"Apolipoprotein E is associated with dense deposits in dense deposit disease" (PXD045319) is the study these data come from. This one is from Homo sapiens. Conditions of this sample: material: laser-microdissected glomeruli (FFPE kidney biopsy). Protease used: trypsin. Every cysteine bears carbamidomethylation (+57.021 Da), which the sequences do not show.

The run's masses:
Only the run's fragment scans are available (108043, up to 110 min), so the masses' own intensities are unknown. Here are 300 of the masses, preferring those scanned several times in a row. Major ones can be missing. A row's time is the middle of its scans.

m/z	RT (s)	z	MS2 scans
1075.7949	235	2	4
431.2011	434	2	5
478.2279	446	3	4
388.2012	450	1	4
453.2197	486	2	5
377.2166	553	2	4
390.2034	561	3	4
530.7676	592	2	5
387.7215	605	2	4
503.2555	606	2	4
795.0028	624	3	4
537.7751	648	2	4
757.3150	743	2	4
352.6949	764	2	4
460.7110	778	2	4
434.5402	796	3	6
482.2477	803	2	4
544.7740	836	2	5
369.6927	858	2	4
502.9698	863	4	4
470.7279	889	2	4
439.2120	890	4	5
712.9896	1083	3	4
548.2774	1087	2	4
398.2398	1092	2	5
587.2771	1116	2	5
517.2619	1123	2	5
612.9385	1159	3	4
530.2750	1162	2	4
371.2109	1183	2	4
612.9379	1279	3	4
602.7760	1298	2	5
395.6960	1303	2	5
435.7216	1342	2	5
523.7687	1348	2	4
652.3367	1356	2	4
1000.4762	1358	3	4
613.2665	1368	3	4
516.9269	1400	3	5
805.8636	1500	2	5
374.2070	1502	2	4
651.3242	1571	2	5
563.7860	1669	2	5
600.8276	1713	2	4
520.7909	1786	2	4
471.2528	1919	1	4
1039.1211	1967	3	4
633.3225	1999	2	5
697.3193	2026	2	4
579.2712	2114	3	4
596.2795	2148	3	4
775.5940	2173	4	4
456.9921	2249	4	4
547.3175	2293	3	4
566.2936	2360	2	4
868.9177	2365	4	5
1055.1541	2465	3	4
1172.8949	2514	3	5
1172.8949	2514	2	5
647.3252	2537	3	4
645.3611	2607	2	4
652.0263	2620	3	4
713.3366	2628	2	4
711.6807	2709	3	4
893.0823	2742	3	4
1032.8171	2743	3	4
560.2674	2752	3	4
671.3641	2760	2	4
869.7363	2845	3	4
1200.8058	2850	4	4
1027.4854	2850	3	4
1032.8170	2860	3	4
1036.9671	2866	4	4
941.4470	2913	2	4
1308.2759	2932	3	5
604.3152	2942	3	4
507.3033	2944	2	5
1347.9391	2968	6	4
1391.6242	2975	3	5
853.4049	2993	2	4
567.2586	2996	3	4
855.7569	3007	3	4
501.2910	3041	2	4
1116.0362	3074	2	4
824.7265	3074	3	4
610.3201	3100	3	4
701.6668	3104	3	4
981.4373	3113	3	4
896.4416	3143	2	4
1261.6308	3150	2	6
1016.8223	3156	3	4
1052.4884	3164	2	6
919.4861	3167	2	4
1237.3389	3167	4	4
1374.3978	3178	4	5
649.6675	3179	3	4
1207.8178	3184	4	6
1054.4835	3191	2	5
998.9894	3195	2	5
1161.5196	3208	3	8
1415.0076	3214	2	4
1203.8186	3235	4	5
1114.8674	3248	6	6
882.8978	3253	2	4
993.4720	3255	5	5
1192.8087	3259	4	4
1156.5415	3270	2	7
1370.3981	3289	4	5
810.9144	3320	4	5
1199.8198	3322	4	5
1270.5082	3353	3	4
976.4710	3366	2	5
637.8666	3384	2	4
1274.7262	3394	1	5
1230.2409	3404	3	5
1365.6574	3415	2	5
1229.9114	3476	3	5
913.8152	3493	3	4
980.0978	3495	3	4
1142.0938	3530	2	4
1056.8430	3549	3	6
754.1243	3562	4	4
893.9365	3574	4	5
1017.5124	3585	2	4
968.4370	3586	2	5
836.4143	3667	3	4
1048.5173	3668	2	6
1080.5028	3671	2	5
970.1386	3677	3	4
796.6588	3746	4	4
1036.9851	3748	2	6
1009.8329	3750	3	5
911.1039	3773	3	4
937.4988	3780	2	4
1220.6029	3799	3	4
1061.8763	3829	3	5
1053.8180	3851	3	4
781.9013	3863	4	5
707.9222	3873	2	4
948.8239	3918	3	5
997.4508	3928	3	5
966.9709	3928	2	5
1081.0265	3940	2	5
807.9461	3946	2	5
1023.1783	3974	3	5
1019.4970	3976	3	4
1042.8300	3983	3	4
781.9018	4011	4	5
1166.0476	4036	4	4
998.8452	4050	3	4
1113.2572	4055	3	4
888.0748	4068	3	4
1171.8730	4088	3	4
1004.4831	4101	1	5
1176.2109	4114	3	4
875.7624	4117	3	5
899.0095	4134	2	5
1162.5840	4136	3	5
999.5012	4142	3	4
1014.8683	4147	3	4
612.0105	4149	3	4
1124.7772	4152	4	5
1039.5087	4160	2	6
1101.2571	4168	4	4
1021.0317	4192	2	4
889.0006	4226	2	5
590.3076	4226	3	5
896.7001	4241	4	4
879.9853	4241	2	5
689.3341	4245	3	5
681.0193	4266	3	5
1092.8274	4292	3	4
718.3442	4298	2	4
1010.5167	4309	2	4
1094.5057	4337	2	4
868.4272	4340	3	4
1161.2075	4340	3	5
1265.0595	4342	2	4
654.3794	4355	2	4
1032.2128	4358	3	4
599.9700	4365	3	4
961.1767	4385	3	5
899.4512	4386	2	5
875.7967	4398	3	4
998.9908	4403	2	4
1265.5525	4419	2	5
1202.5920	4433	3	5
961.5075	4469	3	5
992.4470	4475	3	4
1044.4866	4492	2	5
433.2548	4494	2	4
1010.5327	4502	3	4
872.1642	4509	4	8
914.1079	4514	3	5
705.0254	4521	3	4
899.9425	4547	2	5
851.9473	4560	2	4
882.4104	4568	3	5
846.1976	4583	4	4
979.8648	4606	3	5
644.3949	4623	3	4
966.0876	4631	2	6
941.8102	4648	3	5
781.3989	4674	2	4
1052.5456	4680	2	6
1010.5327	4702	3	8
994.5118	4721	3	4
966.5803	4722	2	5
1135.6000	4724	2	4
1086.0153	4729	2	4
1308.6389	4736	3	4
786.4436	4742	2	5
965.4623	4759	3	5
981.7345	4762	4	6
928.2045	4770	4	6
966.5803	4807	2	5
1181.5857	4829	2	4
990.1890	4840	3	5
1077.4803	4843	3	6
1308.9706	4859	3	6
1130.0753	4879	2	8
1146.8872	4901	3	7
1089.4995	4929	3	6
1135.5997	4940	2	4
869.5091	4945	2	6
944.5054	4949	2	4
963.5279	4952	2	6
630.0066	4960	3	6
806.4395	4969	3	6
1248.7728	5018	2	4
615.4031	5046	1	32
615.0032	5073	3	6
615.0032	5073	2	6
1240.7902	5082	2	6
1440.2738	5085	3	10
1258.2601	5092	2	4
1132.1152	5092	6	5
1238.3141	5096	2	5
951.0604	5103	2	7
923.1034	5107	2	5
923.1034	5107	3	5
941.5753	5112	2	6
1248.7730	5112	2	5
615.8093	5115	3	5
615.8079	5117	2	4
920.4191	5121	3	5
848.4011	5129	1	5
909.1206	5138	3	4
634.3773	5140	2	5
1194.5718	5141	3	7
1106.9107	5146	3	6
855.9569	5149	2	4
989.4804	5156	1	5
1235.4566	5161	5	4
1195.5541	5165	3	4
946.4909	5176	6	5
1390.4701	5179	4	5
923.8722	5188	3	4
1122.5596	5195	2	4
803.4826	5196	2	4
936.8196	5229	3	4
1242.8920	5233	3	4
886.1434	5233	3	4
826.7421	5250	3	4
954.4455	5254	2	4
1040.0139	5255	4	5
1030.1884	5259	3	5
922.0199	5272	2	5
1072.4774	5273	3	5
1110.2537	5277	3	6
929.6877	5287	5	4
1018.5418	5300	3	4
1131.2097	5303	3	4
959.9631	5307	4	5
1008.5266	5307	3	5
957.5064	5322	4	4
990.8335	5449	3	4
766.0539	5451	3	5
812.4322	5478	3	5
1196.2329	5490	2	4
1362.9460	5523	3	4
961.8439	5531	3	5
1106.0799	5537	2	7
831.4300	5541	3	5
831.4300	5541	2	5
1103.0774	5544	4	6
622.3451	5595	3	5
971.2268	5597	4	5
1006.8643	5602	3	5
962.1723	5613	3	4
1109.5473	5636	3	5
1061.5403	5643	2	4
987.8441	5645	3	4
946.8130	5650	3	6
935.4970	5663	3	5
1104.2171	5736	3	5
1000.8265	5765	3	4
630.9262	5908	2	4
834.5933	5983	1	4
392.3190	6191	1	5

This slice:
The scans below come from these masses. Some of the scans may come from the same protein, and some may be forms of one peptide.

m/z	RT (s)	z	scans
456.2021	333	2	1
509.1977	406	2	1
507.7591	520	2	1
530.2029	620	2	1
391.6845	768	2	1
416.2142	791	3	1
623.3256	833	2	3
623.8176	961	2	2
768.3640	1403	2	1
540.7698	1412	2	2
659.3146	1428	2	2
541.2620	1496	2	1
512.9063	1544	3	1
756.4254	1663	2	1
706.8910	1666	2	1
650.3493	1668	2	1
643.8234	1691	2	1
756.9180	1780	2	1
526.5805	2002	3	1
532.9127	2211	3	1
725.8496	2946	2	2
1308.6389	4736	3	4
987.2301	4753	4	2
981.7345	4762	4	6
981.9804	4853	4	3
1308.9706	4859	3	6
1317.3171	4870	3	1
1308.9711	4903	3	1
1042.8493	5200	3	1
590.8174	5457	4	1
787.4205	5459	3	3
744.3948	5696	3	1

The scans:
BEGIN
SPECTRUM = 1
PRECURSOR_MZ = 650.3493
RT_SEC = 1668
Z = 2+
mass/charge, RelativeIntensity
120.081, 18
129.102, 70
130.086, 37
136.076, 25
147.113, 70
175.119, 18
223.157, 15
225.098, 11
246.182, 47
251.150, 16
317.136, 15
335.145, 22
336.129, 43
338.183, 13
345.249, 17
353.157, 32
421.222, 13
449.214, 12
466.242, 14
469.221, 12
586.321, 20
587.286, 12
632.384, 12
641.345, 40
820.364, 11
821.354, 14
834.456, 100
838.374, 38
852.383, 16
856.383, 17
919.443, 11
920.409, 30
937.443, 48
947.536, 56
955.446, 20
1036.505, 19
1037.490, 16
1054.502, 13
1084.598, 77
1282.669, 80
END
Best candidate: QSHISDTSVVVK
Probability: 0.99
Protein: Keratin, type II cuticular Hb6 (KRT86, O43790) (or a close relative), a common contaminant
Ion assignments:
y1: 147.113
y2: 246.182
y3: 345.249
y8: 834.456
y9: 947.536
y10: 1084.598
y11(2+): 586.321
b3: 353.157
b4: 466.242
b8: 856.383
b9: 955.446
y1-H2O: 129.102
y1-NH3: 130.086
b3-H2O: 335.145
b3-NH3: 336.129
b4-NH3: 449.214
b8-H2O: 838.374
b9-H2O: 937.443
b9-H2O(2+): 469.221
b10-H2O: 1036.505
b10-NH3: 1037.490
prec-H2O(2+): 641.345
internal HI-CO: 223.157
internal SH: 225.098
internal HI: 251.150
internal SHI: 338.183

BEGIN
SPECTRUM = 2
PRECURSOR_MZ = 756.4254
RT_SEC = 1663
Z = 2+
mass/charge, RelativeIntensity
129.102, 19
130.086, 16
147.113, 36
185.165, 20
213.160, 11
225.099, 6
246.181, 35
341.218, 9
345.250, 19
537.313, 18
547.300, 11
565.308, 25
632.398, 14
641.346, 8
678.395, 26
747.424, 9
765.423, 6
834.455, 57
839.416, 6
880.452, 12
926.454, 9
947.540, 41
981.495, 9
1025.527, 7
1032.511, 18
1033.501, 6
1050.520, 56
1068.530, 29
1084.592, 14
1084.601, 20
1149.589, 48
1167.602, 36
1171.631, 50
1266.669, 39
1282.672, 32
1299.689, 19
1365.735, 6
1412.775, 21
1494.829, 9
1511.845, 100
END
Relative to scan 1, this peptide measures about 212.15 Da heavier. The peaks in common include scan 1's y1, y2, y3, y8, y9 and y10. Shifted by that mass: scan 1's b3 to 565.308 (b5 here), b4 to 678.395 (b6 here), b8 to 1068.530 (b10 here), b9 to 1167.602 (b11 here).
Best candidate: VLQSHISDTSVVVK
Probability: 0.99
Protein: Keratin, type II cuticular Hb6 (KRT86, O43790) (or a close relative), a common contaminant
Ion assignments:
y1: 147.113
y2: 246.181
y3: 345.250
y6: 632.398
y7: 747.424
y8: 834.455
y9: 947.540
y10: 1084.601
y11: 1171.631
y12: 1299.689
y13: 1412.775
b2: 213.160
b3: 341.218
b5: 565.308
b6: 678.395
b7: 765.423
b8: 880.452
b9: 981.495
b10: 1068.530
b11: 1167.602
b12: 1266.669
b13: 1365.735
y1-H2O: 129.102
y1-NH3: 130.086
y12-NH3: 1282.672
y12-H2O(2+): 641.346
b5-H2O: 547.300
b10-H2O: 1050.520
b11-H2O: 1149.589
a2: 185.165
a5: 537.313
prec: 1511.845
internal SH: 225.099

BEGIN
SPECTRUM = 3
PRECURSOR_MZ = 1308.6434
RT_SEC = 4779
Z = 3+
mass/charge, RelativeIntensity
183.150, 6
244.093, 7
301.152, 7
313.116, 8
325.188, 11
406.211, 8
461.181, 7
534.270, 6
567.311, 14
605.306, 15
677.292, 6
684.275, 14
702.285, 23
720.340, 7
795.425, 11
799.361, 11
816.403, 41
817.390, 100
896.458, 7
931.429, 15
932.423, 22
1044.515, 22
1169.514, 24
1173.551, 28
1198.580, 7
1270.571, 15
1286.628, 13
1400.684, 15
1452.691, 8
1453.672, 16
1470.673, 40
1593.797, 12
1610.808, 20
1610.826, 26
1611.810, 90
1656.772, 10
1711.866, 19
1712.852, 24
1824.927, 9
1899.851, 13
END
Best candidate: SGGVCGPSPPCITTVSVNESLLTPLNLEIDPNAQCVK
Probability: 0.99
Protein: Keratin, type II cuticular Hb6 (KRT86, O43790) (or a close relative), a common contaminant
Ion assignments:
y3: 406.211
y4: 534.270
y5: 605.306
y7: 816.403
y8: 931.429
y9: 1044.515
y10: 1173.551
y11: 1286.628
y12: 1400.684
y14: 1610.826
y15: 1711.866
y16: 1824.927
y29(2+): 1611.810
b4: 301.152
b5: 461.181
b8: 702.285
b12: 1169.514
b13: 1270.571
b15: 1470.673
b17: 1656.772
b19: 1899.851
y14-NH3: 1593.797
b8-H2O: 684.275
internal NE: 244.093
internal PLN: 325.188
internal PLNLE: 567.311

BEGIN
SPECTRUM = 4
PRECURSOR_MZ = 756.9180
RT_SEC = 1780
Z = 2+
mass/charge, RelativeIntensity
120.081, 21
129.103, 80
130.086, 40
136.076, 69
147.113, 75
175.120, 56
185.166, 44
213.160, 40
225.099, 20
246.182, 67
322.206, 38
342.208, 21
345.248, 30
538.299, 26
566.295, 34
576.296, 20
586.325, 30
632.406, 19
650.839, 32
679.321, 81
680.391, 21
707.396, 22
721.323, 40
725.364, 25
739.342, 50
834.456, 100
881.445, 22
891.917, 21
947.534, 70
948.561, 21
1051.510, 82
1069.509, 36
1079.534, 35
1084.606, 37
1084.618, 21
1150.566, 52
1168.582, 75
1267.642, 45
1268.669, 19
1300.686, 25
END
Relative to scan 2, this peptide measures about 0.99 Da heavier. Recurring here: that scan's b2, y1, y2, y3, y6, y8, y9 and y10. Shifted by that mass: that scan's b3 to 342.208, b5 to 566.295, b8 to 881.445, b10 to 1069.509, b11 to 1168.582.
Best candidate: VLQ[+0.9840]SHISDTSVVVK
Probability: 0.99
Protein: Keratin, type II cuticular Hb6 (KRT86, O43790) (or a close relative), a common contaminant
Ion assignments:
y1: 147.113
y2: 246.182
y3: 345.248
y6: 632.406
y8: 834.456
y9: 947.534
y10: 1084.606
y11(2+): 586.325
y12: 1300.686
y12(2+): 650.839
y13(2+): 707.396
b2: 213.160
b3: 342.208
b5: 566.295
b8: 881.445
b10: 1069.509
b11: 1168.582
b12: 1267.642
y1-H2O: 129.103
y1-NH3: 130.086
b10-H2O: 1051.510
b11-H2O: 1150.566
a2: 185.166
a5: 538.299
internal SH: 225.099

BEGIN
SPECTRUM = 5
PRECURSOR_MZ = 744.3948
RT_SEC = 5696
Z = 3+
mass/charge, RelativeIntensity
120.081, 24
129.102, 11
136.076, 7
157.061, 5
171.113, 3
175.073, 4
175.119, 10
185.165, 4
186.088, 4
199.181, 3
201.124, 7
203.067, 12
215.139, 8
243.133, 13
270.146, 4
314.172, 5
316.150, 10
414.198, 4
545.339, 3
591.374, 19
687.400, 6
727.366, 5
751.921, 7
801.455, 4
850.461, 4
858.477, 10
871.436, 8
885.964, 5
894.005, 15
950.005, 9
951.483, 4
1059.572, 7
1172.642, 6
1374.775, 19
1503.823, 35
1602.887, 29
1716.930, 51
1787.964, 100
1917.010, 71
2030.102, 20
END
Best candidate: SDLEANVEALIQEIDFLRR
Probability: 0.99
Protein: Keratin, type II cuticular Hb6 (KRT86, O43790) (or a close relative), a common contaminant
Ion assignments:
y1: 175.119
y4: 591.374
y11(2+): 687.400
y12(2+): 751.921
y13(2+): 801.455
y14(2+): 858.477
b2: 203.067
b3: 316.150
y9-NH3: 1172.642
y16-NH3(2+): 950.005
a2: 175.073
internal LEA: 314.172
internal EANV: 414.198
F immonium: 120.081

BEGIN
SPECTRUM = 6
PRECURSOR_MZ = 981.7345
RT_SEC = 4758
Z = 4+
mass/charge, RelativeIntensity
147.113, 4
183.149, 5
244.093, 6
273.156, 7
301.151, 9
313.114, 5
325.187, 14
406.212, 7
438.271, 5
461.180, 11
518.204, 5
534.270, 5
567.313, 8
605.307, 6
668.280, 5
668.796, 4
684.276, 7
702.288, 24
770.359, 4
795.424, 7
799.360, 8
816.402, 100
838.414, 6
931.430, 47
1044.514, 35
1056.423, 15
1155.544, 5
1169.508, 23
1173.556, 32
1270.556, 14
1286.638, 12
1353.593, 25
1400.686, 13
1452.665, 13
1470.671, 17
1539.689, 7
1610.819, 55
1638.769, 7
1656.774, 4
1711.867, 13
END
The same neutral mass as scan 3, at another charge and at about the same time. The peaks in common include scan 3's y7, y8, y9, y10, y11, y12, y14 and y15.
Best candidate: SGGVCGPSPPCITTVSVNESLLTPLNLEIDPNAQCVK
Probability: 0.99
Protein: Keratin, type II cuticular Hb6 (KRT86, O43790) (or a close relative), a common contaminant
Ion assignments:
y1: 147.113
y3: 406.212
y4: 534.270
y5: 605.307
y7: 816.402
y8: 931.430
y9: 1044.514
y10: 1173.556
y11: 1286.638
y12: 1400.686
y14: 1610.819
y15: 1711.867
b4: 301.151
b5: 461.180
b6: 518.204
b8: 702.288
b11: 1056.423
b12: 1169.508
b13: 1270.556
b15: 1470.671
b17: 1656.774
y10-H2O: 1155.544
b8-H2O: 684.276
b14-H2O: 1353.593
b15-H2O: 1452.665
b16-H2O: 1539.689
b17-H2O: 1638.769
a4: 273.156
internal NE: 244.093
internal PLN: 325.187
internal PLNL: 438.271
internal PLNLE: 567.313

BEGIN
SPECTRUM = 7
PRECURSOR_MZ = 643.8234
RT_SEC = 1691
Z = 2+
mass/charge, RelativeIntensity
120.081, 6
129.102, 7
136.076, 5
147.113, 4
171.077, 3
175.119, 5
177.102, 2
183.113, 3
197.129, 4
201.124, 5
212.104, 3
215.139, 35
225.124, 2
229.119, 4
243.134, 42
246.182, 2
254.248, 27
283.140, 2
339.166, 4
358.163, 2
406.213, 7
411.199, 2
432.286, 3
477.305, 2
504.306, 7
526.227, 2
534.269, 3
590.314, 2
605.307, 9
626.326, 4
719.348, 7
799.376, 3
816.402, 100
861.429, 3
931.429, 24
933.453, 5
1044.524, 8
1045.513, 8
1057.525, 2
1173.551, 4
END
Against scan 3, the neutral mass is about 2637.28 Da lighter. Shared peaks include that scan's y3, y4, y5, y7, y8, y9 and y10.
Best candidate: LEIDPNAQCVK
Probability: 0.99
Protein: Keratin, type II cuticular Hb6 (KRT86, O43790) (or a close relative), a common contaminant
Ion assignments:
y1: 147.113
y2: 246.182
y3: 406.213
y4: 534.269
y5: 605.307
y6: 719.348
y7: 816.402
y8: 931.429
y9: 1044.524
y10: 1173.551
b2: 243.134
y1-H2O: 129.102
y7-NH3: 799.376
b2-H2O: 225.124
a2: 215.139
internal ID-CO: 201.124
internal PN: 212.104
internal ID: 229.119
internal PNA: 283.140
internal EID: 358.163
internal PNAQ: 411.199

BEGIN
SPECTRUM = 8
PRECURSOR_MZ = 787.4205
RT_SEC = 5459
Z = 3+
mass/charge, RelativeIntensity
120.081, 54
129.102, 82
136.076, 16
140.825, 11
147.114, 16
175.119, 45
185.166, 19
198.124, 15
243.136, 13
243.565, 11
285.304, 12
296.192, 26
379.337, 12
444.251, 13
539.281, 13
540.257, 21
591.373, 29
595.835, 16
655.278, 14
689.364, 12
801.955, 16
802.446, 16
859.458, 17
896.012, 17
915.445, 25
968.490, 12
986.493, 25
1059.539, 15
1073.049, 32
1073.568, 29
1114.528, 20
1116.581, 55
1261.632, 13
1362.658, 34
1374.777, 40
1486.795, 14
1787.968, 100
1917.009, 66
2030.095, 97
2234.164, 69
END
Best candidate: KSDLEANVEALIQ[+0.9840]EIDFLRR
Probability: 0.95
Protein: Keratin, type II cuticular Hb6 (KRT86, O43790) (or a close relative), a common contaminant
Ion assignments:
y1: 175.119
y4: 591.373
y4(2+): 296.192
y8(2+): 539.281
y9(2+): 595.835
y11: 1374.777
y13(2+): 801.955
y15: 1787.968
y16: 1917.009
y17: 2030.095
y18(2+): 1073.049
y19(2+): 1116.581
b4: 444.251
b9: 986.493
y5-NH3: 689.364
y6-NH3: 802.446
y8-H2O: 1059.539
y12-NH3: 1486.795
b2-H2O: 198.124
internal LE: 243.136
F immonium: 120.081

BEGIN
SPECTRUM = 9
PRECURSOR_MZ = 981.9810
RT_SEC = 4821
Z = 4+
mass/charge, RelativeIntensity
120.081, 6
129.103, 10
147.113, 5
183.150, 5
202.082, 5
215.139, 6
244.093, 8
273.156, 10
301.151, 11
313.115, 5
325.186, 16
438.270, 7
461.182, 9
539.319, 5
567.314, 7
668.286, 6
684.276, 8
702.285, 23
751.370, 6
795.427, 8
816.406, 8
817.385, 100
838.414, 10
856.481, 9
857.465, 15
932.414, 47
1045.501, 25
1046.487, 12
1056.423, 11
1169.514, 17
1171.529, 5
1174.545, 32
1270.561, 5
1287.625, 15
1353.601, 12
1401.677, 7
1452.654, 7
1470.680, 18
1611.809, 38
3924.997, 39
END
Compared with scan 6, this peptide measures about 0.99 Da heavier. The peaks in common include that scan's b4, b5, b8, b11, b12, b13, b15 and y1. Moved by the same mass: scan 6's y7 to 817.385, y8 to 932.414, y9 to 1045.501, y10 to 1174.545, y11 to 1287.625.
Best candidate: SGGVCGPSPPCITTVSVNESLLTPLNLEIDPN[+0.9840]AQCVK
Probability: 0.55
Runners-up: SGGVCGPSPPCITTVSVNESLLTPLNLEIDPNAQ[+0.9840]CVK (0.35); something unlisted (0.10)
The fragments leave the site open.
Protein: Keratin, type II cuticular Hb6 (KRT86, O43790) (or a close relative), a common contaminant
Ion assignments, taking the likeliest candidate:
y1: 147.113
y7: 817.385
y8: 932.414
y9: 1045.501
y10: 1174.545
y11: 1287.625
y12: 1401.677
y14: 1611.809
b3: 202.082
b4: 301.151
b5: 461.182
b8: 702.285
b11: 1056.423
b12: 1169.514
b13: 1270.561
b15: 1470.680
y1-H2O: 129.103
b8-H2O: 684.276
b14-H2O: 1353.601
b15-H2O: 1452.654
a4: 273.156
internal IT: 215.139
internal NE: 244.093
internal PLN: 325.186
internal PLNL: 438.270
internal PLNLE: 567.314

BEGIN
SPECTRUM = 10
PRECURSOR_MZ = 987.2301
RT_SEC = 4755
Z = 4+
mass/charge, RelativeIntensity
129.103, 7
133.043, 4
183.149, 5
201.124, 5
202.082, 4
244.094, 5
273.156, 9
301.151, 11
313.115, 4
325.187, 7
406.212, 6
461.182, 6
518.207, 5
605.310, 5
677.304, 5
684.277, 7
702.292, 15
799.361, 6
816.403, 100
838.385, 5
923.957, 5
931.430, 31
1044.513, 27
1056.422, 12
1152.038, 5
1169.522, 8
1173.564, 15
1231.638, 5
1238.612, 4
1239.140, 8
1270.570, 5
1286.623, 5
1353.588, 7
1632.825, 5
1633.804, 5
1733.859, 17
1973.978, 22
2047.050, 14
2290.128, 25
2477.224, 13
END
Best candidate: no reliable match

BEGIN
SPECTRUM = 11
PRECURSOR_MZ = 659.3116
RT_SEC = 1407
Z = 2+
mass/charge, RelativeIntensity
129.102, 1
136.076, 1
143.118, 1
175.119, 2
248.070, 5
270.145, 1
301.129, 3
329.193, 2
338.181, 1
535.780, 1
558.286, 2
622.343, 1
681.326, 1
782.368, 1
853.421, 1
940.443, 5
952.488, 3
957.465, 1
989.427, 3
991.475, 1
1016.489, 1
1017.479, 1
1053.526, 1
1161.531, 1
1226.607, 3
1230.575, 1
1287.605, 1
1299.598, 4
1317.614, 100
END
Best candidate: SCISACGPRPGR
Probability: 0.90
Protein: Keratin, type II cuticular Hb6 (KRT86, O43790) (or a close relative), a common contaminant
Ion assignments:
y1: 175.119
y3: 329.193
y9: 957.465
y10(2+): 535.780
y11: 1230.575
b2: 248.070
b9: 989.427
y6-NH3: 622.343
y7-NH3: 782.368
y9-NH3: 940.443
y10-NH3: 1053.526
prec: 1317.614

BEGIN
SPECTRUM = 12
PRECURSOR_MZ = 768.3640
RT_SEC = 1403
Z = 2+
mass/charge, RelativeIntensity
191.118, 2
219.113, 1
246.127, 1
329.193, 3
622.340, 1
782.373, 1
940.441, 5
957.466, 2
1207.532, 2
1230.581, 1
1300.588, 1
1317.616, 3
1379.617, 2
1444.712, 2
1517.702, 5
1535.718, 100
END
Compared with scan 11, the neutral mass is about 218.10 Da heavier. Shared peaks include that scan's y3, y9 and y11. Moved by the same mass: scan 11's b9 to 1207.532 (b11 here).
Best candidate: AFSCISACGPRPGR
Probability: 0.90
Protein: Keratin, type II cuticular Hb6 (KRT86, O43790) (or a close relative), a common contaminant
Ion assignments:
y3: 329.193
y9: 957.466
y11: 1230.581
y12: 1317.616
b2: 219.113
b11: 1207.532
y6-NH3: 622.340
y7-NH3: 782.373
y9-NH3: 940.441
y12-NH3: 1300.588
a2: 191.118
prec: 1535.718

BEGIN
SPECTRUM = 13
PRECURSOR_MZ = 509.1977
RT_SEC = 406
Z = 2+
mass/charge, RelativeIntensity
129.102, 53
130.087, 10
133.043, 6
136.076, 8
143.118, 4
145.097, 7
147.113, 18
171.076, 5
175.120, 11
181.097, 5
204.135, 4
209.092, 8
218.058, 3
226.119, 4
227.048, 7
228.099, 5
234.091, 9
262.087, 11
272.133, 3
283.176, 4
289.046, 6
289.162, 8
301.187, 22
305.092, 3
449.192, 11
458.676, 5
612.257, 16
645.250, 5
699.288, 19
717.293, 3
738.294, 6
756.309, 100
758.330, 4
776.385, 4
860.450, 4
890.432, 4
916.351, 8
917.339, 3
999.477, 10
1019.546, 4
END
Best candidate: TCGSYCGGR
Probability: 0.99
Protein: Keratin, type II cuticular Hb6 (KRT86, O43790) (or a close relative), a common contaminant
Ion assignments:
y1: 175.120
y3: 289.162
y4: 449.192
y5: 612.257
y6: 699.288
y7: 756.309
y8: 916.351
y8(2+): 458.676
b2: 262.087
y3-NH3: 272.133
y7-H2O: 738.294
a2: 234.091
internal CG: 218.058
internal CGS: 305.092
C(cam) immonium: 133.043
Y immonium: 136.076

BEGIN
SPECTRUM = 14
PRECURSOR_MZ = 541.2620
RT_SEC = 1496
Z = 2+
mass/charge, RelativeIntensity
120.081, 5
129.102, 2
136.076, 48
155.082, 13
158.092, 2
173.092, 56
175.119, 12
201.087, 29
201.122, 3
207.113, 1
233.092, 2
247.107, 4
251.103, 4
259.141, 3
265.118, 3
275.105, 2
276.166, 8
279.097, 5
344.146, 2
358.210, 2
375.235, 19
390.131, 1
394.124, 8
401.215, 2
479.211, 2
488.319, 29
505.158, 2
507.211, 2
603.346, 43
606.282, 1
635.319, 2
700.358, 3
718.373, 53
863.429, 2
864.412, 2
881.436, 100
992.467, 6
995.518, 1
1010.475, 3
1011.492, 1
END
Best candidate: AQ[+0.9840]YDDIVTR
Probability: 0.99
Protein: Keratin, type II cuticular Hb6 (KRT86, O43790) (or a close relative), a common contaminant
Ion assignments:
y1: 175.119
y2: 276.166
y3: 375.235
y4: 488.319
y5: 603.346
y6: 718.373
y7: 881.436
y8: 1010.475
b2: 201.087
y1-NH3: 158.092
y2-NH3: 259.141
y3-NH3: 358.210
y6-H2O: 700.358
y7-H2O: 863.429
y7-NH3: 864.412
y8-H2O: 992.467
a2: 173.092
internal VT: 201.122
internal YD-CO: 251.103
internal YD: 279.097
internal DDI: 344.146
internal YDD: 394.124
internal YDDI: 507.211
Y immonium: 136.076

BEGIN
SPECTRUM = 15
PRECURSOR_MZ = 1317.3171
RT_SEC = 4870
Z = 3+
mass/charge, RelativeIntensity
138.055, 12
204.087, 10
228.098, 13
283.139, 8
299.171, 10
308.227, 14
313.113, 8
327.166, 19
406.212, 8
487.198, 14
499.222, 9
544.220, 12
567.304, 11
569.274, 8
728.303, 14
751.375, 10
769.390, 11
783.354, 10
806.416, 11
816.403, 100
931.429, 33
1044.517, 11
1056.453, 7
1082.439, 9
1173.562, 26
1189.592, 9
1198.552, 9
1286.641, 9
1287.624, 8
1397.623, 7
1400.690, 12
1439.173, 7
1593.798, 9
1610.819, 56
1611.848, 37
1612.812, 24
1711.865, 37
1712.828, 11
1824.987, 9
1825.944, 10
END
Best candidate: [+26.0157]-SGGVCGPSPPCITTVSVNESLLTPLNLEIDPNAQCVK
Probability: 0.40
Runners-up: something unlisted (0.60)
Protein: Keratin, type II cuticular Hb6 (KRT86, O43790) (or a close relative), a common contaminant, if the peptide is right
Ion assignments:
y3: 406.212
y7: 816.403
y8: 931.429
y9: 1044.517
y10: 1173.562
y11: 1286.641
y12: 1400.690
y14: 1610.819
y15: 1711.865
b3: 228.098
b4: 327.166
b5: 487.198
b6: 544.220
b8: 728.303
b11: 1082.439
b14: 1397.623
y14-NH3: 1593.798
a4: 299.171
internal PNA: 283.139
internal PPCIT: 569.274

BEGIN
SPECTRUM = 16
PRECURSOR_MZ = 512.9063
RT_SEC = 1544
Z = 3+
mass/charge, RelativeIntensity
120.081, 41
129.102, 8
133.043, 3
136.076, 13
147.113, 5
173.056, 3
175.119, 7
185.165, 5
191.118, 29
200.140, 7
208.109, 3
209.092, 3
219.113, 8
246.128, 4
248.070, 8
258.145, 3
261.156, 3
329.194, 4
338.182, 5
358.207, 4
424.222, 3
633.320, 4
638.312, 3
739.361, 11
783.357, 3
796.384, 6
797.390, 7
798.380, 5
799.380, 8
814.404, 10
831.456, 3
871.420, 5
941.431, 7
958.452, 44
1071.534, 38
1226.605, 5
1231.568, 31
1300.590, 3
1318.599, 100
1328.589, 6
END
Best candidate: no reliable match

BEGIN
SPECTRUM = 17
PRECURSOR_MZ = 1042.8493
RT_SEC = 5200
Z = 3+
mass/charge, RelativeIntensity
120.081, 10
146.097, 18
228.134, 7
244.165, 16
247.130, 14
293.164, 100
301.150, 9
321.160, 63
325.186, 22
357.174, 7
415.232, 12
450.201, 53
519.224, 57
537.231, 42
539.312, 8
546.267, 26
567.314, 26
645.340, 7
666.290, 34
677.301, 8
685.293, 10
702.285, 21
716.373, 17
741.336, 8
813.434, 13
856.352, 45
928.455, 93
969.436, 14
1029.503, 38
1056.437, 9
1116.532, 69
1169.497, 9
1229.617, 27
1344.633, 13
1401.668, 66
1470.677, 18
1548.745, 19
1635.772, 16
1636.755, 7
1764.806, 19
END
Compared with scan 3, the neutral mass is about 797.38 Da lighter. Shared peaks include scan 3's b4, b8, b12 and b15. Shifted by that mass: scan 3's y9 to 247.130 (y2 here), y14 to 813.434 (y7 here).
Best candidate: SGGVCGPSPPCITTVSVNESLLTPLNLEID
Probability: 0.90
Protein: Keratin, type II cuticular Hb6 (KRT86, O43790) (or a close relative), a common contaminant
Ion assignments:
y2: 247.130
y6: 716.373
y7: 813.434
b4: 301.150
b8: 702.285
b11: 1056.437
b12: 1169.497
b15: 1470.677

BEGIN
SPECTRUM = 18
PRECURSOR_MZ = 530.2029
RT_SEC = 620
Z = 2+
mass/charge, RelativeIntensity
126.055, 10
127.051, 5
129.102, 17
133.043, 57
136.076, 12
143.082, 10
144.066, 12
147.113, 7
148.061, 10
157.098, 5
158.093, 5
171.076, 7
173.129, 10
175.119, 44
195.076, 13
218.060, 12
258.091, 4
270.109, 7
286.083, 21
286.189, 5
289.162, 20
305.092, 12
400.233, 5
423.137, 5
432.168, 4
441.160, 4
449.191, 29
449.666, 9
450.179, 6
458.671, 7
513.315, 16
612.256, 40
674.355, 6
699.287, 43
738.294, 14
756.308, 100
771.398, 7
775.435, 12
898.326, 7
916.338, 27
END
Against scan 13, the neutral mass is about 42.01 Da heavier. The peaks in common include that scan's y1, y3, y4, y5, y6, y7, y8 and y8(2+).
Best candidate: [+42.0106]-TCGSYCGGR
Probability: 0.99
Protein: Keratin, type II cuticular Hb6 (KRT86, O43790) (or a close relative), a common contaminant
Ion assignments:
y1: 175.119
y3: 289.162
y4: 449.191
y5: 612.256
y6: 699.287
y7: 756.308
y8: 916.338
y8(2+): 458.671
b1: 144.066
y1-NH3: 158.093
y4-NH3: 432.168
y7-H2O: 738.294
y8-H2O: 898.326
y8-H2O(2+): 449.666
b2-H2O: 286.083
internal CG: 218.060
internal CGS: 305.092
C(cam) immonium: 133.043
Y immonium: 136.076

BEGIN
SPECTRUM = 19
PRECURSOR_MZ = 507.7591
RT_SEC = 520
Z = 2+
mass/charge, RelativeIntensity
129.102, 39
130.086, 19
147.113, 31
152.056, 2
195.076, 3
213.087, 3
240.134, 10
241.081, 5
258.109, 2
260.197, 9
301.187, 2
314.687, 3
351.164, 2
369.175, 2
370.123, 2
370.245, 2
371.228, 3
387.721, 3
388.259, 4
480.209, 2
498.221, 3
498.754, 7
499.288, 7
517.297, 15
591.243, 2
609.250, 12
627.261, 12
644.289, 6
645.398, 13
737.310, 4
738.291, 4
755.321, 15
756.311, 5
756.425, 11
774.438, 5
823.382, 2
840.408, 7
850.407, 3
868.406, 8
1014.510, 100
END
Best candidate: [-17.0265]-QEEKEQIK
Probability: 0.99
Protein: Keratin, type II cuticular Hb6 (KRT86, O43790) (or a close relative), a common contaminant
Ion assignments:
y1: 147.113
y2: 260.197
y3: 388.259
y4: 517.297
y5: 645.398
y6: 774.438
y6(2+): 387.721
b2: 241.081
b3: 370.123
b4: 498.221
b5: 627.261
b6: 755.321
b7: 868.406
y1-H2O: 129.102
y1-NH3: 130.086
y3-H2O: 370.245
y3-NH3: 371.228
y4-H2O: 499.288
y5-NH3(2+): 314.687
y6-H2O: 756.425
b4-H2O: 480.209
b5-H2O: 609.250
b6-H2O: 737.310
b6-NH3: 738.291
a2: 213.087
a7: 840.408
prec-H2O(2+): 498.754
prec: 1014.510
internal EQ: 258.109

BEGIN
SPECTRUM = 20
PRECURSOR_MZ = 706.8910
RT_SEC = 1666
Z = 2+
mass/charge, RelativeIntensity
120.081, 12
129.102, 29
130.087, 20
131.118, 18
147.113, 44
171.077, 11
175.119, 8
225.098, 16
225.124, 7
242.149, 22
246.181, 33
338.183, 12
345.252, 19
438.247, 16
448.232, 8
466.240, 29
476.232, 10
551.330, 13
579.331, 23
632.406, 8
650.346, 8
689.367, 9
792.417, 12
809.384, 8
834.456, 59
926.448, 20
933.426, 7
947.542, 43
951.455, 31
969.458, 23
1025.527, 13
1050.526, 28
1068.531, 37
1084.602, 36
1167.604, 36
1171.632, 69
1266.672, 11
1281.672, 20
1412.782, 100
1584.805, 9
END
Compared with scan 2, this peptide measures about 99.07 Da lighter. Recurring here: scan 2's y1, y2, y3, y6, y8, y9, y10 and y11. Moved by the same mass: that scan's b3 to 242.149 (b2 here), b5 to 466.240 (b4 here), b6 to 579.331 (b5 here), b10 to 969.458 (b9 here), b11 to 1068.531 (b10 here).
Best candidate: LQSHISDTSVVVK
Probability: 0.99
Protein: Keratin, type II cuticular Hb6 (KRT86, O43790) (or a close relative), a common contaminant
Ion assignments:
y1: 147.113
y2: 246.181
y3: 345.252
y6: 632.406
y8: 834.456
y9: 947.542
y10: 1084.602
y11: 1171.632
y12(2+): 650.346
b2: 242.149
b4: 466.240
b5: 579.331
b9: 969.458
b10: 1068.531
b11: 1167.604
b12: 1266.672
y1-H2O: 129.102
y1-NH3: 130.087
y12-H2O: 1281.672
b2-NH3: 225.124
b4-H2O: 448.232
b9-H2O: 951.455
b9-H2O(2+): 476.232
b10-H2O: 1050.526
a4: 438.247
a5: 551.330
prec: 1412.782
internal SH: 225.098
internal SHI: 338.183

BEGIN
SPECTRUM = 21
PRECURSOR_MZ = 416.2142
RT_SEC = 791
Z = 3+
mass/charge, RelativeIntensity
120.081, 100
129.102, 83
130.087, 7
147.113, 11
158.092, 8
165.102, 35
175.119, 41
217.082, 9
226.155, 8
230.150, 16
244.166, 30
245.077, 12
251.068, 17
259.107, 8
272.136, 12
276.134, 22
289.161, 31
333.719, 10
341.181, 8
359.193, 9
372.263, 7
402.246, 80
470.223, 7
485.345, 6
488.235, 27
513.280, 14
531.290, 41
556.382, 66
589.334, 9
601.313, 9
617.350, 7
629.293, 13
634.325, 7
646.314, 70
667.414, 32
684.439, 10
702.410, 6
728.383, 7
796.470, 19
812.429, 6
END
Best candidate: TKEEIN[+0.9840]ELNR
Probability: 0.99
Protein: Keratin, type II cuticular Hb6 (KRT86, O43790) (or a close relative), a common contaminant
Ion assignments:
y1: 175.119
y2: 289.161
y3: 402.246
y4: 531.290
y5: 646.314
b2: 230.150
b3: 359.193
b4: 488.235
b5: 601.313
y1-NH3: 158.092
y2-NH3: 272.136
y4-H2O: 513.280
y5-NH3: 629.293
b3-H2O: 341.181
b4-H2O: 470.223
internal N[+0.9840]E-CO: 217.082
internal N[+0.9840]E: 245.077

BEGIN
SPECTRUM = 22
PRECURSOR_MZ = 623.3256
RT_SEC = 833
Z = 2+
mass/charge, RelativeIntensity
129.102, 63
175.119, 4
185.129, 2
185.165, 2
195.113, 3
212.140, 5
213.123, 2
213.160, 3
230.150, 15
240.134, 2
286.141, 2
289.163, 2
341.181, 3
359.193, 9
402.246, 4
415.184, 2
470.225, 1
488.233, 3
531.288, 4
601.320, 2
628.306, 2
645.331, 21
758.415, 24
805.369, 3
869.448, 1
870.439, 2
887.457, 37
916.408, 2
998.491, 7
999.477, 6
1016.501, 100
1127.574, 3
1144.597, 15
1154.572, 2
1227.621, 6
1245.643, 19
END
Compared with scan 21, this peptide measures about 0.98 Da lighter. Recurring here: scan 21's b2, b3, b4, b5, y1, y2, y3 and y4. Moved by the same mass: scan 21's y5 to 645.331.
Best candidate: TKEEINELNR
Probability: 0.99
Protein: Keratin, type II cuticular Hb6 (KRT86, O43790) (or a close relative), a common contaminant
Ion assignments:
y1: 175.119
y2: 289.163
y3: 402.246
y4: 531.288
y5: 645.331
y6: 758.415
y7: 887.457
y8: 1016.501
y9: 1144.597
b2: 230.150
b3: 359.193
b4: 488.233
b5: 601.320
y5-NH3: 628.306
y7-H2O: 869.448
y7-NH3: 870.439
y8-H2O: 998.491
y8-NH3: 999.477
y9-NH3: 1127.574
b2-H2O: 212.140
b2-NH3: 213.123
b3-H2O: 341.181
b4-H2O: 470.225
prec: 1245.643

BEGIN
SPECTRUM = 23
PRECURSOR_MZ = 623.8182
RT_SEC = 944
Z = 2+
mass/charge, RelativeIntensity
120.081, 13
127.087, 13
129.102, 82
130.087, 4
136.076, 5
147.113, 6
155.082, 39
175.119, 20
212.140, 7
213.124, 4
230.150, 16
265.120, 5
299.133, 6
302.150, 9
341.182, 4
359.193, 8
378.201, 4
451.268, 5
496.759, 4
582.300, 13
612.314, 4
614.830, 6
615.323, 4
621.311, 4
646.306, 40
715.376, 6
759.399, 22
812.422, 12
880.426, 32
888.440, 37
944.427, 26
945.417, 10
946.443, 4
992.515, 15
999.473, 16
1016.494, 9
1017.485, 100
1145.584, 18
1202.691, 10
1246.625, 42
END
Same neutral mass as scan 21, in a different charge state, but 3 min later. A modification may sit on another residue here, which would move the fragments between the two sites. Shared peaks include that scan's b2, b3, y1 and y5.
Best candidate: TKEEINELN[+0.9840]R
Probability: 0.50
Runners-up: TKEEIN[+0.9840]ELNR (0.45)
The fragments leave the site open.
Protein: Keratin, type II cuticular Hb6 (KRT86, O43790) (or a close relative), a common contaminant
Ion assignments, taking the likeliest candidate:
y1: 175.119
y5: 646.306
y6: 759.399
y7: 888.440
y8: 1017.485
y9: 1145.584
b2: 230.150
b3: 359.193
y8-H2O: 999.473
b2-H2O: 212.140
b2-NH3: 213.124
b3-H2O: 341.182
prec: 1246.625

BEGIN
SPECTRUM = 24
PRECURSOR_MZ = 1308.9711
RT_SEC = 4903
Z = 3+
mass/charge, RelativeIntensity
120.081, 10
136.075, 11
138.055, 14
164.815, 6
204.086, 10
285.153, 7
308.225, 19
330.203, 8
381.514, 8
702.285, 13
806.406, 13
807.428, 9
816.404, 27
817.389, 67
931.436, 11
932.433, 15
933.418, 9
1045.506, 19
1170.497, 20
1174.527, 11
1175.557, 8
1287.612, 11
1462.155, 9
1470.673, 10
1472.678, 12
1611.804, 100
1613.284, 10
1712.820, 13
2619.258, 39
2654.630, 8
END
Best candidate: SGGVCGPSPPCITTVSVNESLLTPLNLEIDPN[+0.9840]AQCVK
Probability: 0.35
Runners-up: SGGVCGPSPPCITTVSVNESLLTPLNLEIDPNAQ[+0.9840]CVK (0.20); something unlisted (0.45)
The fragments leave the site open.
Protein: Keratin, type II cuticular Hb6 (KRT86, O43790) (or a close relative), a common contaminant, if the peptide is right
Ion assignments, taking the likeliest candidate:
y7: 817.389
y9: 1045.506
y10: 1174.527
y11: 1287.612
y14: 1611.804
y14(2+): 806.406
y15: 1712.820
b8: 702.285
b15: 1470.673

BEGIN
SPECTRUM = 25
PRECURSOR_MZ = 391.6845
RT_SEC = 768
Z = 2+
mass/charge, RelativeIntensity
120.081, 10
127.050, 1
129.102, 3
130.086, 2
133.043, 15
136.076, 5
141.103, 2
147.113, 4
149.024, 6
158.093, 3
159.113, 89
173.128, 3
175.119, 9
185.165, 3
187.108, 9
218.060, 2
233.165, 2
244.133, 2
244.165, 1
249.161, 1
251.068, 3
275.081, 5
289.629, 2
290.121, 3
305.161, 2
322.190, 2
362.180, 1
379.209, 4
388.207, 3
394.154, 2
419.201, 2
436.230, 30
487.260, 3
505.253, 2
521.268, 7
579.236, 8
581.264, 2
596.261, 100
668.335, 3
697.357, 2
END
Best candidate: SVCGGFR
Probability: 0.99
Protein: Keratin, type II cuticular Hb6 (KRT86, O43790) (or a close relative), a common contaminant
Ion assignments:
y1: 175.119
y2: 322.190
y3: 379.209
y4: 436.230
y5: 596.261
b2: 187.108
y1-NH3: 158.093
y2-NH3: 305.161
y3-NH3: 362.180
y4-NH3: 419.201
y5-NH3: 579.236
y5-NH3(2+): 290.121
a2: 159.113
internal CG: 218.060
internal CGG: 275.081
F immonium: 120.081
C(cam) immonium: 133.043

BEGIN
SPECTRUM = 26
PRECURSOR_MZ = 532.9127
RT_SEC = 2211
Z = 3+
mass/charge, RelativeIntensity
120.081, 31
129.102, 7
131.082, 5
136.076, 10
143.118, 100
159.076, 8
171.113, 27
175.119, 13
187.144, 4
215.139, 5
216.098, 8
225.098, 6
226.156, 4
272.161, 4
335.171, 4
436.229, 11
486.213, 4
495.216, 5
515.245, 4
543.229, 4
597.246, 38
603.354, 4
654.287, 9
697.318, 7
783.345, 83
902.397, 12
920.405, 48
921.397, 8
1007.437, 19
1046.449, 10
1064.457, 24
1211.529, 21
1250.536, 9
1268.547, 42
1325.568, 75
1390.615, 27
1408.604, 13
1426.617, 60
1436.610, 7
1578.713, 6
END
Best candidate: none found

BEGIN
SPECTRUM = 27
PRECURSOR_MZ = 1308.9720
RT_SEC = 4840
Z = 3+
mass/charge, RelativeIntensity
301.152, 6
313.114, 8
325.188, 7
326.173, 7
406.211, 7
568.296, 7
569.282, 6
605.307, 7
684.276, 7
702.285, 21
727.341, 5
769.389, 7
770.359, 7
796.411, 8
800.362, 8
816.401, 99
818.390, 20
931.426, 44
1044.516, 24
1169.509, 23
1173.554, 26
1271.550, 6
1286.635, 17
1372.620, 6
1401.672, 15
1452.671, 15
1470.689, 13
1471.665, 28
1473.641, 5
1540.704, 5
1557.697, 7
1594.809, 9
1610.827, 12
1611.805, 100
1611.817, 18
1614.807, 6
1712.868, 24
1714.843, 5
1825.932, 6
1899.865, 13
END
Against scan 6, the neutral mass is about 0.99 Da heavier. Recurring here: that scan's b15, y3, y5, y7, y8, y9, y10 and y11. Shifted by that mass: scan 6's y12 to 1401.672, y14 to 1611.805, y15 to 1712.868.
Best candidate: SGGVCGPSPPCITTVSVNESLLTPLN[+0.9840]LEIDPNAQCVK
Probability: 0.90
Protein: Keratin, type II cuticular Hb6 (KRT86, O43790) (or a close relative), a common contaminant
Ion assignments:
y3: 406.211
y5: 605.307
y7: 816.401
y8: 931.426
y9: 1044.516
y10: 1173.554
y11: 1286.635
y12: 1401.672
y14: 1611.805
y15: 1712.868
y16: 1825.932
b4: 301.152
b8: 702.285
b12: 1169.509
b15: 1470.689
b16: 1557.697
b19: 1899.865
b8-H2O: 684.276
b15-H2O: 1452.671
internal PLN[+0.9840]: 326.173
internal PLN[+0.9840]LE: 568.296

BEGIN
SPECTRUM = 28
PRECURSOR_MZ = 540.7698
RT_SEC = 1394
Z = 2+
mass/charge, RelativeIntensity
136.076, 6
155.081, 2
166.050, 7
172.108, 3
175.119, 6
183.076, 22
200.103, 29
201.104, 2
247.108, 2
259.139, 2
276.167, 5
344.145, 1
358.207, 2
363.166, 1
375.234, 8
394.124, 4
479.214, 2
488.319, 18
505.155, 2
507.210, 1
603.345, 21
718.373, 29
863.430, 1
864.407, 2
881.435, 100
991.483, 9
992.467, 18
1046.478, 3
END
Relative to scan 14, the neutral mass is about 0.98 Da lighter. Recurring here: scan 14's y1, y2, y3, y4, y5, y6 and y7. Moved by the same mass: scan 14's b2 to 200.103.
Best candidate: AQYDDIVTR
Probability: 0.99
Protein: Keratin, type II cuticular Hb6 (KRT86, O43790) (or a close relative), a common contaminant
Ion assignments:
y1: 175.119
y2: 276.167
y3: 375.234
y4: 488.319
y5: 603.345
y6: 718.373
y7: 881.435
b2: 200.103
b3: 363.166
y2-NH3: 259.139
y3-NH3: 358.207
y7-H2O: 863.430
y7-NH3: 864.407
y8-H2O: 991.483
y8-NH3: 992.467
b2-NH3: 183.076
a2: 172.108
internal DDI: 344.145
internal YDD: 394.124
internal YDDI: 507.210
Y immonium: 136.076

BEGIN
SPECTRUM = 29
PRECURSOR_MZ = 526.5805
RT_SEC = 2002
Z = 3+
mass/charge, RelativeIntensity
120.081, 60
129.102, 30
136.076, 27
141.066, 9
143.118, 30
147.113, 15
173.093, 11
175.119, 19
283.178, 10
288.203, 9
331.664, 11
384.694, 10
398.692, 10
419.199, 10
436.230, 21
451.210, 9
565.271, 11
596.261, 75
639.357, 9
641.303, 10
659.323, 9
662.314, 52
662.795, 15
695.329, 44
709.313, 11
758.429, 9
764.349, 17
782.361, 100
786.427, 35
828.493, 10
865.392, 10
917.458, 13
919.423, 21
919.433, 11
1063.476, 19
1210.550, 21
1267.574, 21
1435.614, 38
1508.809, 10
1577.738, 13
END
Compared with scan 25, this peptide measures about 795.37 Da heavier. The peaks in common include scan 25's y1, y4 and y5.
Best candidate: GLT[-18.0106]GGFGSHSVCGGFR
Probability: 0.85
Runners-up: something unlisted (0.15)
Protein: Keratin, type II cuticular Hb6 (KRT86, O43790) (or a close relative), a common contaminant
Ion assignments:
y1: 175.119
y4: 436.230
y5: 596.261
y6: 695.329
y7: 782.361
y8: 919.423
y10: 1063.476
y11: 1210.550
y12: 1267.574
y13(2+): 662.795
b8: 659.323
b9(2+): 398.692
y4-NH3: 419.199
y7-H2O: 764.349
y8-H2O(2+): 451.210
b8-H2O: 641.303
b10-H2O: 865.392
a2: 143.118
prec: 1577.738
internal T[-18.0106]G: 141.066
F immonium: 120.081

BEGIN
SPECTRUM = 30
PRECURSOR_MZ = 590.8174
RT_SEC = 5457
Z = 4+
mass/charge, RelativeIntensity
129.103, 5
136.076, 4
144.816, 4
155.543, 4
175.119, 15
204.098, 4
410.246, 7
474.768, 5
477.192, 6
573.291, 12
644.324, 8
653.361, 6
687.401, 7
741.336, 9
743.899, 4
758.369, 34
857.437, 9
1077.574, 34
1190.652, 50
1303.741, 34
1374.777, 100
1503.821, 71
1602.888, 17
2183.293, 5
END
Best candidate: KSDLEANVEALIQ[+0.9840]EIDFLRR
Probability: 0.95
Protein: Keratin, type II cuticular Hb6 (KRT86, O43790) (or a close relative), a common contaminant
Ion assignments:
y1: 175.119
y6(2+): 410.246
y7(2+): 474.768
y8: 1077.574
y9: 1190.652
y10: 1303.741
y11: 1374.777
y12: 1503.821
y13: 1602.888
b5: 573.291
b6: 644.324
b7: 758.369
b8: 857.437
y12-NH3(2+): 743.899
b7-NH3: 741.336

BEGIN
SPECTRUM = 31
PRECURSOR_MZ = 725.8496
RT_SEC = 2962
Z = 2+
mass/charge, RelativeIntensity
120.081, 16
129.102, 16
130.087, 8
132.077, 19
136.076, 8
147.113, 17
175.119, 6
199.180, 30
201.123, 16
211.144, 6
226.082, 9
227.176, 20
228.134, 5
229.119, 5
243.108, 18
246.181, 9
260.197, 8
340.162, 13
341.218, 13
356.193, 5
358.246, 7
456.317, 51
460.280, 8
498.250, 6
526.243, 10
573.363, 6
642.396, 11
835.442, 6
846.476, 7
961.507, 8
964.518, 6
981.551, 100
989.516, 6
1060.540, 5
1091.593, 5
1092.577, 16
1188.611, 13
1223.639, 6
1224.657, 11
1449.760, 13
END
Best candidate: DLNM[+15.9949]DCIIAEIK
Probability: 0.99
Protein: Keratin, type II cuticular Hb6 (KRT86, O43790) (or a close relative), a common contaminant
Ion assignments:
y1: 147.113
y2: 260.197
y4: 460.280
y5: 573.363
y7: 846.476
y8: 961.507
b2: 229.119
y1-H2O: 129.102
y1-NH3: 130.087
a2: 201.123
Likely also present: LLNQPNQWPLVK (2+), giving b2 227.176, y2 246.181, b3 341.218, y4 456.317, y5 642.396, y8 981.551

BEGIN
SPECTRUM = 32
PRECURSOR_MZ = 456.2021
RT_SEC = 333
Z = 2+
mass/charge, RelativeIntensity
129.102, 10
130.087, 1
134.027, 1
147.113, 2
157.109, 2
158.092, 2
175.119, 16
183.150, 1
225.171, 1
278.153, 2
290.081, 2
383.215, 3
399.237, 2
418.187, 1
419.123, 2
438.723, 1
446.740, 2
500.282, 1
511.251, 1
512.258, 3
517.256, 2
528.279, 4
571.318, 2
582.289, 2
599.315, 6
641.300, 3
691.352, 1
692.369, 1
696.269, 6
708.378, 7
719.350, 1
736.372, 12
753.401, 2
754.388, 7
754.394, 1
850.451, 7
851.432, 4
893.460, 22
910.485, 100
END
Best candidate: SKCEEMK
Probability: 0.90
Protein: Keratin, type II cuticular Hb6 (KRT86, O43790) (or a close relative), a common contaminant
Ion assignments:
y1: 147.113
y2: 278.153
y5: 696.269
y1-H2O: 129.102
y1-NH3: 130.087

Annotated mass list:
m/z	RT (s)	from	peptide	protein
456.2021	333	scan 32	SKCEEMK	KRT86 (or a close relative), a contaminant
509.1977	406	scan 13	TCGSYCGGR	KRT86 (or a close relative), a contaminant
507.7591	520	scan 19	[-17.0265]-QEEKEQIK	KRT86 (or a close relative), a contaminant
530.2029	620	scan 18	[+42.0106]-TCGSYCGGR	KRT86 (or a close relative), a contaminant
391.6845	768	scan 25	SVCGGFR	KRT86 (or a close relative), a contaminant
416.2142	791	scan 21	TKEEIN[+0.9840]ELNR	KRT86 (or a close relative), a contaminant
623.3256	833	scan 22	TKEEINELNR	KRT86 (or a close relative), a contaminant
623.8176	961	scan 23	TKEEINELN[+0.9840]R (site uncertain)	KRT86 (or a close relative), a contaminant
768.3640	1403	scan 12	AFSCISACGPRPGR	KRT86 (or a close relative), a contaminant
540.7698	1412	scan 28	AQYDDIVTR	KRT86 (or a close relative), a contaminant
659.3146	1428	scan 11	SCISACGPRPGR	KRT86 (or a close relative), a contaminant
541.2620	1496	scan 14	AQ[+0.9840]YDDIVTR	KRT86 (or a close relative), a contaminant
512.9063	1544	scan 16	unassigned	-
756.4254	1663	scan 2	VLQSHISDTSVVVK	KRT86 (or a close relative), a contaminant
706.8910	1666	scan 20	LQSHISDTSVVVK	KRT86 (or a close relative), a contaminant
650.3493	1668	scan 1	QSHISDTSVVVK	KRT86 (or a close relative), a contaminant
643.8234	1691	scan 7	LEIDPNAQCVK	KRT86 (or a close relative), a contaminant
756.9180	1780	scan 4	VLQ[+0.9840]SHISDTSVVVK	KRT86 (or a close relative), a contaminant
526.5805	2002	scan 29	GLT[-18.0106]GGFGSHSVCGGFR	KRT86 (or a close relative), a contaminant
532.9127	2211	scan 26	unassigned	-
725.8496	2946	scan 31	DLNM[+15.9949]DCIIAEIK	KRT86 (or a close relative), a contaminant
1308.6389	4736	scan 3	SGGVCGPSPPCITTVSVNESLLTPLNLEIDPNAQCVK	KRT86 (or a close relative), a contaminant
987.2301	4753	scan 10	unassigned	-
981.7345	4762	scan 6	SGGVCGPSPPCITTVSVNESLLTPLNLEIDPNAQCVK	KRT86 (or a close relative), a contaminant
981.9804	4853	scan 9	SGGVCGPSPPCITTVSVNESLLTPLNLEIDPN[+0.9840]AQCVK (site uncertain)	KRT86 (or a close relative), a contaminant
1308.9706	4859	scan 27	SGGVCGPSPPCITTVSVNESLLTPLN[+0.9840]LEIDPNAQCVK	KRT86 (or a close relative), a contaminant
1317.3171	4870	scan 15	[+26.0157]-SGGVCGPSPPCITTVSVNESLLTPLNLEIDPNAQCVK (only a guess)	KRT86 (or a close relative), a contaminant, if the peptide is right
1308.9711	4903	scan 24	SGGVCGPSPPCITTVSVNESLLTPLNLEIDPN[+0.9840]AQCVK (only a guess)	KRT86 (or a close relative), a contaminant, if the peptide is right
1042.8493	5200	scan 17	SGGVCGPSPPCITTVSVNESLLTPLNLEID	KRT86 (or a close relative), a contaminant
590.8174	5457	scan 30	KSDLEANVEALIQ[+0.9840]EIDFLRR	KRT86 (or a close relative), a contaminant
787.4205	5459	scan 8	KSDLEANVEALIQ[+0.9840]EIDFLRR	KRT86 (or a close relative), a contaminant
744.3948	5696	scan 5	SDLEANVEALIQEIDFLRR	KRT86 (or a close relative), a contaminant

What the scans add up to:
- Scans 1, 2, 3, 4, 5, 6, 7, 8, 9, 11, 12, 13, 14, 17, 18, 19, 20, 21, 22, 23, 25, 27, 28, 29, 30, 31 and 32: 18 peptides of Keratin, type II cuticular Hb6 (KRT86, O43790), a common contaminant. These scans cover residues 2-24, 40-55, 67-111, 222-241, 249-262, 268-288, 299-305 and 318-327 of its 486 residues. 17 of the peptides could also come from a close relative. Scans 15 and 24 may belong here too.